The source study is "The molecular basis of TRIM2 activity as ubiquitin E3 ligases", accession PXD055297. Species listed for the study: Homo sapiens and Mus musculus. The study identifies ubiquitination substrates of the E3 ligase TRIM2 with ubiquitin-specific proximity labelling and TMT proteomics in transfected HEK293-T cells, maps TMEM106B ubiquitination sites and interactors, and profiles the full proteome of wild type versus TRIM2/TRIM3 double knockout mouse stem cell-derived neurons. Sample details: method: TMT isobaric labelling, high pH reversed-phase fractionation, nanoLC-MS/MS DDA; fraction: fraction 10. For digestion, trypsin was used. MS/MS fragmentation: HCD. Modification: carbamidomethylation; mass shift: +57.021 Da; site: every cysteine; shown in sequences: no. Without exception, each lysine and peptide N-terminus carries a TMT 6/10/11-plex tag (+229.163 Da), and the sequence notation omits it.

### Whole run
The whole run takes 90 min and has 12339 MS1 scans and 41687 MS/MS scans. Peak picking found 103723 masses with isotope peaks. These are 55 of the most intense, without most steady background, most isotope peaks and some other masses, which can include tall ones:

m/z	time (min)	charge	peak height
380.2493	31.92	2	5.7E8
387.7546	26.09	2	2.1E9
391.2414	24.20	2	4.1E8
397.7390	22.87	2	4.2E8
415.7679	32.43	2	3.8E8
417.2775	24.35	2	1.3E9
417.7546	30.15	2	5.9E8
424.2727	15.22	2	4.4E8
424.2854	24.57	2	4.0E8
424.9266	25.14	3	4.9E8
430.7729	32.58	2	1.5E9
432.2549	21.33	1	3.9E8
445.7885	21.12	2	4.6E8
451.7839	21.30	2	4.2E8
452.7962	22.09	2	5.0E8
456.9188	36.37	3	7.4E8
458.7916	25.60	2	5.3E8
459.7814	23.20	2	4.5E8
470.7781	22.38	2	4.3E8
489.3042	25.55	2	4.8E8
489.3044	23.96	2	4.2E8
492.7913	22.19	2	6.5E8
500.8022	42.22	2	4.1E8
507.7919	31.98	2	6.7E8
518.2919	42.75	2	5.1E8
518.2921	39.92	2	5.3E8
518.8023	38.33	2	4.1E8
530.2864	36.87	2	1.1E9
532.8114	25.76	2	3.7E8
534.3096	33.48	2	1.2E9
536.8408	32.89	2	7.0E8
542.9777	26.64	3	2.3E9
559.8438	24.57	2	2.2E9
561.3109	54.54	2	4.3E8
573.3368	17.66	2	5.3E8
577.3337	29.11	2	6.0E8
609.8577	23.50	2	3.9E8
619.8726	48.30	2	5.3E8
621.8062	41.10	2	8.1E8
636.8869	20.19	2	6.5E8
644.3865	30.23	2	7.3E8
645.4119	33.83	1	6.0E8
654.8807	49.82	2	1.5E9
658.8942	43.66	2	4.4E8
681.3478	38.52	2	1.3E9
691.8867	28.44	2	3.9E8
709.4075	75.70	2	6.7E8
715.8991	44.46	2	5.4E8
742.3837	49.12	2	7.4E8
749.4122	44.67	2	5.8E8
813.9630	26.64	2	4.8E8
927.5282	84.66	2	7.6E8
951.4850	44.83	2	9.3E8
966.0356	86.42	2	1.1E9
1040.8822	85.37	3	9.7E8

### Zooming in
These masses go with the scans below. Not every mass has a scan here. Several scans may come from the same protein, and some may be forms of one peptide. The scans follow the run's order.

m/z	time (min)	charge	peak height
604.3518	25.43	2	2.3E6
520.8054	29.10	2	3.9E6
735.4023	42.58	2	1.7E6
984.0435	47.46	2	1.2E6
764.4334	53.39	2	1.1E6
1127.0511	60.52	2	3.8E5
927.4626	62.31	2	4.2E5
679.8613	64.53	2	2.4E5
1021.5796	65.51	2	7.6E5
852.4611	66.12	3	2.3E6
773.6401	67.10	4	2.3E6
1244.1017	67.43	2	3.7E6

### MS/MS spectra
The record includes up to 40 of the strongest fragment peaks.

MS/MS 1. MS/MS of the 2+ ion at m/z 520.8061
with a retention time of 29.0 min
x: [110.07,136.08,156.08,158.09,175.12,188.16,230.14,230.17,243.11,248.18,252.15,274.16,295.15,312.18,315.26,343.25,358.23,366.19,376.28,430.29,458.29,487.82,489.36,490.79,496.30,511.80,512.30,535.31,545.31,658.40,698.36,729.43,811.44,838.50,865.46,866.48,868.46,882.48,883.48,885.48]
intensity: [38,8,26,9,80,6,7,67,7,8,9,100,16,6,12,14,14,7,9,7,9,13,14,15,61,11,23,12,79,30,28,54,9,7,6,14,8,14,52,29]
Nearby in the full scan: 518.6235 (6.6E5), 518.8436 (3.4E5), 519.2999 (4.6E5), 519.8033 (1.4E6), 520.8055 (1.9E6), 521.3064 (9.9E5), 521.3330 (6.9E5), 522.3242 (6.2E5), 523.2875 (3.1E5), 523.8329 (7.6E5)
Peak labels: {"y1 +R": 175.12, "y2 +H": 312.18, "y4 +IA": 496.30, "y6 +SD": 698.36, "b1 +L": 343.25, "b2 +S": 430.29, "b3 +D": 545.31, "b4 +I": 658.40, "b5 +A": 729.43, "y1-NH3": 158.09, "y2-NH3": 295.15, "y3-NH3": 366.19, "a1": 315.26, "parent-H2O++": 511.80, "parent-NH3++": 512.30, "Imm-H": 110.07, "intact tag": 230.17}
Likeliest peptide: LSDIAHR
Est. probability: 0.99
Close rivals: -

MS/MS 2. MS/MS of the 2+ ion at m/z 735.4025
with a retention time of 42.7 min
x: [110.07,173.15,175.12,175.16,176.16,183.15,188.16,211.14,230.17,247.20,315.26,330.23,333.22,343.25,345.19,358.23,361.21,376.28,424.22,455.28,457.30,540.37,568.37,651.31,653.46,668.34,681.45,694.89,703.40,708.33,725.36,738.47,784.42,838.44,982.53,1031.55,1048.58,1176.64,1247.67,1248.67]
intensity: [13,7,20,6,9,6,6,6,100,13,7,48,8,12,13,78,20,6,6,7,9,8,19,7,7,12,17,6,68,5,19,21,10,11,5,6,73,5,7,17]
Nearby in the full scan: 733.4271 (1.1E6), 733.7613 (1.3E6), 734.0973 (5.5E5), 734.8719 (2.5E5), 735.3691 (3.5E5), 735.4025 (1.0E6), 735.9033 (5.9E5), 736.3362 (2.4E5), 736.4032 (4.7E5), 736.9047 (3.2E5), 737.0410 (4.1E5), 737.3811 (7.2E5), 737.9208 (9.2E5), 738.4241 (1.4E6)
Peak labels: {"y1 +R": 175.12, "b1 +Q": 358.23, "b2 +P": 455.28, "b3 +L": 568.37, "b4 +L": 681.45, "b5 +G": 738.47, "y3-CH4SO": 345.19, "y6-CH4SO": 668.34, "y7-CH4SO": 725.36, "y8-CH4SO": 838.44, "y10-CH4SO": 1048.58, "a1": 330.23, "a3": 540.37, "a4": 653.46, "parent-CH4SO++": 703.40, "intact tag": 230.17}
Likeliest peptide: QPLLGPPESM[+15.9949]R
Est. probability: 0.99
Close rivals: -

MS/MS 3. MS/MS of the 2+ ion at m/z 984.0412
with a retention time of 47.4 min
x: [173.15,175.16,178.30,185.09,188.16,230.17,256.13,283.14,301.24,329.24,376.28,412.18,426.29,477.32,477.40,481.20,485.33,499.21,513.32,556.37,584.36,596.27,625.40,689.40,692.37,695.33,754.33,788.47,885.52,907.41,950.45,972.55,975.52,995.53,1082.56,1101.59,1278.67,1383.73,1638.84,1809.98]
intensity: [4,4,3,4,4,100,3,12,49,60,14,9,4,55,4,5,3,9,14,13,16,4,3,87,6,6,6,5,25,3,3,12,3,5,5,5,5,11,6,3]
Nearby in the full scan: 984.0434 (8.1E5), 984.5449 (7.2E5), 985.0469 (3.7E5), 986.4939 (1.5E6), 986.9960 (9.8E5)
Peak labels: {"y1 +K": 376.28, "y2 +T": 477.32, "y4 +PD": 689.40, "y5 +V": 788.47, "y6 +P": 885.52, "y7 +S": 972.55, "y8 +E": 1101.59, "y11 +PGQ": 1383.73, "y11++": 692.37, "y14 +PSA": 1638.84, "b1 +V": 329.24, "b2 +P": 426.29, "b3 +S": 513.32, "b4 +A": 584.36, "b8": 995.53, "b9 +S": 1082.56, "a1": 301.24, "a3": 485.33, "a4": 556.37, "parent-NH3++": 975.52, "internal-PS": 185.09, "internal-PSA": 256.13, "internal-PGQ": 283.14, "internal-PGQE": 412.18, "internal-PGQES": 499.21, "internal-PGQESP": 596.27, "intact tag": 230.17}
Likeliest peptide: VPSAPGQESPVPDTK
Est. probability: 0.99
Close rivals: -

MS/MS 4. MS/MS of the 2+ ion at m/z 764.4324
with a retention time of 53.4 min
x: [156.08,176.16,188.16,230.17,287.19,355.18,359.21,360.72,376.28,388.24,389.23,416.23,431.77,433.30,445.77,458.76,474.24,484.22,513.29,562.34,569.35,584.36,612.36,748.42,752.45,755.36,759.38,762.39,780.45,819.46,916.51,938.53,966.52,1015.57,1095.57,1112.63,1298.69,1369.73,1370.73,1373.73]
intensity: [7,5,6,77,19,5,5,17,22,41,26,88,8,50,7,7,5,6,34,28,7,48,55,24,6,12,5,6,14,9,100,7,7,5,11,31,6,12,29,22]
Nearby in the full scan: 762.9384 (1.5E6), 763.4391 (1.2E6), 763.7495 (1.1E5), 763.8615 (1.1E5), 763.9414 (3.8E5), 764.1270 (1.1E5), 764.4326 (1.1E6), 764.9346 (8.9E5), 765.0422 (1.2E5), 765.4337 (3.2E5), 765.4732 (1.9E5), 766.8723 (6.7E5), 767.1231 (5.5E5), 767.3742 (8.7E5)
Peak labels: {"y1 +K": 376.28, "y2 +G": 433.30, "y3 +E": 562.34, "y4 +W": 748.42, "y5 +A": 819.46, "y6 +P": 916.51, "y6++": 458.76, "y7 +V": 1015.57, "y8 +P": 1112.63, "b1 +G": 287.19, "b2 +E": 416.23, "b3 +P": 513.29, "b4 +V": 612.36, "b6 +PA": 780.45, "b7 +W": 966.52, "b8 +E": 1095.57, "a2": 388.24, "a4": 584.36, "a6": 752.45, "a7": 938.53, "internal-PAW": 355.18, "internal-PAWE": 484.22, "intact tag": 230.17}
Likeliest peptide: GEPVPAWEGK
Est. probability: 0.99
Close rivals: -

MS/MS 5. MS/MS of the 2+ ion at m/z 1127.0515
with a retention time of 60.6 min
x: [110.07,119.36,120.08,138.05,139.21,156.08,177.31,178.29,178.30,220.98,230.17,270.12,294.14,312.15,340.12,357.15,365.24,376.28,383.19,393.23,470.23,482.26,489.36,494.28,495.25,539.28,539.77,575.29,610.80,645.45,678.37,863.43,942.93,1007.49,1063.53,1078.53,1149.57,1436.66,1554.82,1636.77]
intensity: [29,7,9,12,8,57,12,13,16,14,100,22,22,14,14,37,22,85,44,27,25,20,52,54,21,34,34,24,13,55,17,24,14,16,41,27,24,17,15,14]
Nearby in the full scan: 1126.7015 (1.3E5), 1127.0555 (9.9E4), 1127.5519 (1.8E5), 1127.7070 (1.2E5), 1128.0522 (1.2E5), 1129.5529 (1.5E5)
Peak labels: {"y1 +H": 156.08, "y2 +N": 270.12, "y3 +S": 357.15, "y4 +I": 470.23, "b1 +Y": 393.23, "b2 +T": 494.28, "b4 +PS": 678.37, "b6 +GQ": 863.43, "b8 +SG": 1007.49, "b9 +A": 1078.53, "b10 +A": 1149.57, "b13 +ASE": 1436.66, "y3-NH3": 340.12, "a1": 365.24, "Imm-H": 110.07, "Imm-F": 120.08, "intact tag": 230.17}
Likeliest peptide: YTPSGQSGAAASESLFISNH
Est. probability: 0.99
Close rivals: -

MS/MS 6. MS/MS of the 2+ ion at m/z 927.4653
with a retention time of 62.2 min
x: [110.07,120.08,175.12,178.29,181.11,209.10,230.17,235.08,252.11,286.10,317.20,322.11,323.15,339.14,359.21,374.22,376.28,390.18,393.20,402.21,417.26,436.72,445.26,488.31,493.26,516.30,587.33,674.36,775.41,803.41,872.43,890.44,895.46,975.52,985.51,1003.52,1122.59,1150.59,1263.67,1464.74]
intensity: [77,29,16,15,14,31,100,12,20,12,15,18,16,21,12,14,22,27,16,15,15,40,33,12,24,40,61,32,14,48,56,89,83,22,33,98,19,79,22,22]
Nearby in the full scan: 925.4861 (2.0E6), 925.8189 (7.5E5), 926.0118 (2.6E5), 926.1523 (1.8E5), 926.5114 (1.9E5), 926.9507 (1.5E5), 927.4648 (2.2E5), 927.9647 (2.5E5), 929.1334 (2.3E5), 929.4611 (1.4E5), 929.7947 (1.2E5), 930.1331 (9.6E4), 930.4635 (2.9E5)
Peak labels: {"y3 +HAY": 390.18, "b1 +S": 317.20, "b2 +G": 374.22, "b3 +A": 445.26, "b4 +A": 516.30, "b5 +A": 587.33, "b6 +S": 674.36, "b7 +E": 803.41, "b8 +S": 890.44, "b9 +L": 1003.52, "b10 +F": 1150.59, "b11 +I": 1263.67, "b13 +SN": 1464.74, "b8-H2O": 872.43, "b9-H2O": 985.51, "a3": 417.26, "a7": 775.41, "a9": 975.52, "a10": 1122.59, "internal-HA-CO": 181.11, "internal-HA": 209.10, "internal-NH": 252.11, "internal-NHA": 323.15, "internal-SNH": 339.14, "Imm-H": 110.07, "Imm-F": 120.08, "intact tag": 230.17}
Likeliest peptide: SGAAASESLFISNHAY
Est. probability: 0.99
Close rivals: -

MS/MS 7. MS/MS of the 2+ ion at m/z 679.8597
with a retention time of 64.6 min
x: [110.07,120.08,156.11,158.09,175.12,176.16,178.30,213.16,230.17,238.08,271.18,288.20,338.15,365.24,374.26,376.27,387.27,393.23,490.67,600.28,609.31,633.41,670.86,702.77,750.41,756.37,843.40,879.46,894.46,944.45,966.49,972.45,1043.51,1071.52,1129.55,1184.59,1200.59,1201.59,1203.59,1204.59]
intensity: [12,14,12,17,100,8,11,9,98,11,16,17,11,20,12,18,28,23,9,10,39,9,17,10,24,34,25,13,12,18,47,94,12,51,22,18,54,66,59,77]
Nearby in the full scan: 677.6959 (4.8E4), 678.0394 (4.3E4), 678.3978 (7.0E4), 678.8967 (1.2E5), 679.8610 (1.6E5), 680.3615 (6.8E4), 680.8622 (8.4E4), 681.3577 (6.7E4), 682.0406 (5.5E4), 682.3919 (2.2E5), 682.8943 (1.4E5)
Peak labels: {"y1 +R": 175.12, "y2 +L": 288.20, "y3 +V": 387.27, "y6 +FSE": 750.41, "y7 +E": 879.46, "y8 +S": 966.49, "b1 +Y": 393.23, "b3 +SE": 609.31, "b4 +F": 756.37, "b5 +S": 843.40, "b6 +E": 972.45, "b7 +V": 1071.52, "b8 +L": 1184.59, "y1-NH3": 158.09, "y2-NH3": 271.18, "a1": 365.24, "a6": 944.45, "parent-H2O++": 670.86, "internal-VL": 213.16, "Imm-F": 120.08, "intact tag": 230.17}
Likeliest peptide: YSEFSEVLR
Est. probability: 0.99
Close rivals: -

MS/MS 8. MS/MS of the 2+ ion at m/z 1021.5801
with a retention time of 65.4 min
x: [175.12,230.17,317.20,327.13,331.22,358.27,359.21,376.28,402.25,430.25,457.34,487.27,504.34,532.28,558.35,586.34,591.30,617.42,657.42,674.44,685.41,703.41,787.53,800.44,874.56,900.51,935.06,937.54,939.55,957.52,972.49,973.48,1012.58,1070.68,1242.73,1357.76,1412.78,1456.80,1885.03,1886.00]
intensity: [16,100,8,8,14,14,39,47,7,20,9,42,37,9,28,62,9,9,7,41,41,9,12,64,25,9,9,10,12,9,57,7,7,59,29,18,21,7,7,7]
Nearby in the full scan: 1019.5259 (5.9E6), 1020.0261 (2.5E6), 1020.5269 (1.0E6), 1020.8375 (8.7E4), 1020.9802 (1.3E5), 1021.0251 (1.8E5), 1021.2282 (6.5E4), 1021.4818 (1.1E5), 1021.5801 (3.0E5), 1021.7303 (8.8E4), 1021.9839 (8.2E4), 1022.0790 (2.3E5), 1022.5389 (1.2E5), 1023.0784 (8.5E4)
Peak labels: {"y1 +K": 376.28, "y2 +Q": 504.34, "y3 +I": 617.42, "y4 +G": 674.44, "y5 +L": 787.53, "y6 +S": 874.56, "y8 +PV": 1070.68, "y10 +GD": 1242.73, "y11 +N[+0.9840]": 1357.76, "b1 +E": 359.21, "b2 +A": 430.25, "b3 +G": 487.27, "b4 +V": 586.34, "b5 +V": 685.41, "b6 +N[+0.9840]": 800.44, "b8 +GD": 972.49, "y1-H2O": 358.27, "y4-NH3": 657.42, "a1": 331.22, "a2": 402.25, "a4": 558.35, "parent-H2O++": 1012.58, "intact tag": 230.17}
Likeliest peptide: EAGVVN[+0.9840]GDPVSLGIQK
Est. probability: 0.99
Close rivals: -

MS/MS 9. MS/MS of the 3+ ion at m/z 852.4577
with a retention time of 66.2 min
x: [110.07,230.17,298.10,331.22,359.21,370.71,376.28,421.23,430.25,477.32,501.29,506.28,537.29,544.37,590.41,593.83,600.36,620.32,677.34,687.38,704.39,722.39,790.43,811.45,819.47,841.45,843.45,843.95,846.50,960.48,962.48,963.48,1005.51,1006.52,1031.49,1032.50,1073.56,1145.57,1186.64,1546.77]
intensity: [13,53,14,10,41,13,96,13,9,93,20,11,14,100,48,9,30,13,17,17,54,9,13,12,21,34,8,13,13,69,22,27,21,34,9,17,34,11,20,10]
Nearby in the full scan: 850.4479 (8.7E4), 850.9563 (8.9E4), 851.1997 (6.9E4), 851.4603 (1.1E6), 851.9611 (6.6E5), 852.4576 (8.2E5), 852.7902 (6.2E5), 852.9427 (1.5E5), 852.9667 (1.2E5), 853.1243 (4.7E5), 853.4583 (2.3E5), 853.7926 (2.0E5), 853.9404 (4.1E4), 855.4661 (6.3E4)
Peak labels: {"y1 +K": 376.28, "y3 +PA": 544.37, "y4 +C": 704.39, "y5 +H": 841.45, "y5++": 421.23, "b1 +E": 359.21, "b2 +A": 430.25, "b3 +A": 501.29, "b4 +V": 600.36, "b5 +S": 687.38, "b8 +ASD": 960.48, "b9 +I": 1073.56, "b10 +L": 1186.64, "a1": 331.22, "internal-HC": 298.10, "Imm-H": 110.07, "intact tag": 230.17}
Likeliest peptide: EAAVSASDILQESAIHCPAK
Est. probability: 0.99
Close rivals: -

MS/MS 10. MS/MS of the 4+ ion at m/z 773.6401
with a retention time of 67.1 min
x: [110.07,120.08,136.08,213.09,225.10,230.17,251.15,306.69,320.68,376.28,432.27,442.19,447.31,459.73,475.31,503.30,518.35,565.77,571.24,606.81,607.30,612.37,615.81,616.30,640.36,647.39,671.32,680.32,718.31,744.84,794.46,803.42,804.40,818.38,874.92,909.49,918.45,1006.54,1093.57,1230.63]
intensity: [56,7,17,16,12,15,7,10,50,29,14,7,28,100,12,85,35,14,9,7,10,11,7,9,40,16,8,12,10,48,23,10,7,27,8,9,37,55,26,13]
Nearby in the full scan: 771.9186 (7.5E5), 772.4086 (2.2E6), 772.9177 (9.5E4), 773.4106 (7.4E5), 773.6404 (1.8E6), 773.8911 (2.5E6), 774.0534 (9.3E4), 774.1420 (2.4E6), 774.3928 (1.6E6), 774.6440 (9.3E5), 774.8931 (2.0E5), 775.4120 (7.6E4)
Peak labels: {"y1 +K": 376.28, "y2 +A": 447.31, "y3 +A": 518.35, "y4 +E": 647.39, "y5 +F": 794.46, "y6 +D": 909.49, "y7 +P": 1006.54, "y8 +S": 1093.57, "y9 +H": 1230.63, "y9++": 615.81, "b2 +TT": 432.27, "b3 +A": 503.30, "b4 +H": 640.36, "b4++": 320.68, "b5 +Y": 803.42, "b6 +D": 918.45, "b6++": 459.73, "b8++ +PD": 565.77, "b10++ +TQ": 680.32, "b11++ +E": 744.84, "b12++ +F": 818.38, "b13++ +I": 874.92, "y9-H2O++": 606.81, "b10-H2O++": 671.32, "a3": 475.31, "a4": 612.37, "internal-DP": 213.09, "internal-HS": 225.10, "internal-LH": 251.15, "internal-PDTQ": 442.19, "internal-PDTQE": 571.24, "internal-PDTQEF": 718.31, "Imm-H": 110.07, "Imm-F": 120.08, "Imm-Y": 136.08, "intact tag": 230.17}
Likeliest peptide: TTAHYDPDTQEFILHSPDFEAAK
Est. probability: 0.99
Close rivals: -

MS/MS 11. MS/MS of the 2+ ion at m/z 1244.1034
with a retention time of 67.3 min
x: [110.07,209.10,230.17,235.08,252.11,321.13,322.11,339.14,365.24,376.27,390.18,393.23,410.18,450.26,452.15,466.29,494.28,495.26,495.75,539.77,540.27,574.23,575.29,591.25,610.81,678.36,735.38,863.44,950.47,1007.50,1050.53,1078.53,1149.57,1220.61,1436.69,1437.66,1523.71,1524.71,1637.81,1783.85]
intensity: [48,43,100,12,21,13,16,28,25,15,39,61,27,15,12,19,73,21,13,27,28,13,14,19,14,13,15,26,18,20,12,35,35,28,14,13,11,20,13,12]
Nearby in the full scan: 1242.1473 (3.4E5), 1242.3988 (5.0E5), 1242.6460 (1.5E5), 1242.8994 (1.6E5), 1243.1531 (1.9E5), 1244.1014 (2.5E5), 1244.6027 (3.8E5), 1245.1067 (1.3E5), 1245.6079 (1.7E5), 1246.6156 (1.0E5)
Compared with scan 5, this peptide measures about 234.10 Da heavier. The peaks in common include that scan's b1, b2, b4, b6, b8, b9, b10 and b13. Shifted by that mass: that scan's y1 to 390.18 (y3 here), y3 to 591.25 (y5 here).
Peak labels: {"y3 +HAY": 390.18, "y5 +SN": 591.25, "b1 +Y": 393.23, "b2 +T": 494.28, "b4 +PS": 678.36, "b5 +G": 735.38, "b6 +Q": 863.44, "b7 +S": 950.47, "b8 +G": 1007.50, "b9 +A": 1078.53, "b10 +A": 1149.57, "b11 +A": 1220.61, "b13 +SE": 1436.69, "b14 +S": 1523.71, "b16 +LF": 1783.85, "a1": 365.24, "a2": 466.29, "a9": 1050.53, "internal-HA": 209.10, "internal-NH": 252.11, "internal-SNH-H2O": 321.13, "internal-SNH": 339.14, "internal-SNHA": 410.18, "Imm-H": 110.07, "intact tag": 230.17, "b14 13C": 1524.71}
Likeliest peptide: YTPSGQSGAAASESLFISNHAY
Est. probability: 0.99
Close rivals: -

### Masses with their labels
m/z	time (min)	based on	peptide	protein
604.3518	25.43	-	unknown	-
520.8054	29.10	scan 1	LSDIAHR	Aldoa
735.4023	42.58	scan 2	QPLLGPPESM[+15.9949]R	Eif3c (or a close relative)
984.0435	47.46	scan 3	VPSAPGQESPVPDTK	Map1a
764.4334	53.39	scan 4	GEPVPAWEGK	Map1a
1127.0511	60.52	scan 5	YTPSGQSGAAASESLFISNH	Aldoa
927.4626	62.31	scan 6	SGAAASESLFISNHAY	Aldoa
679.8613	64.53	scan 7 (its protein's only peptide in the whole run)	YSEFSEVLR	Ghr (rests on one peptide)
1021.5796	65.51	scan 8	EAGVVN[+0.9840]GDPVSLGIQK	Custos
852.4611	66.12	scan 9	EAAVSASDILQESAIHCPAK	Custos
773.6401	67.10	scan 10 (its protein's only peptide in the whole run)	TTAHYDPDTQEFILHSPDFEAAK	Acox3 (rests on one peptide)
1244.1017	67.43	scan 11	YTPSGQSGAAASESLFISNHAY	Aldoa

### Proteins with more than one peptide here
- Scans 1, 5, 6 and 11: 4 peptides of Fructose-bisphosphate aldolase A (Aldoa, P05064). These scans cover residues 16-22 and 343-364 of its 364 residues.
- Scans 3 and 4: 2 peptides of Microtubule-associated protein 1A (Map1a, Q9QYR6). These scans cover residues 1638-1647 and 1781-1795 of its 2776 residues.
- Scans 8 and 9: 2 peptides of Protein CUSTOS (Custos, Q3UY34). These scans cover residues 164-183 and 214-229 of its 256 residues.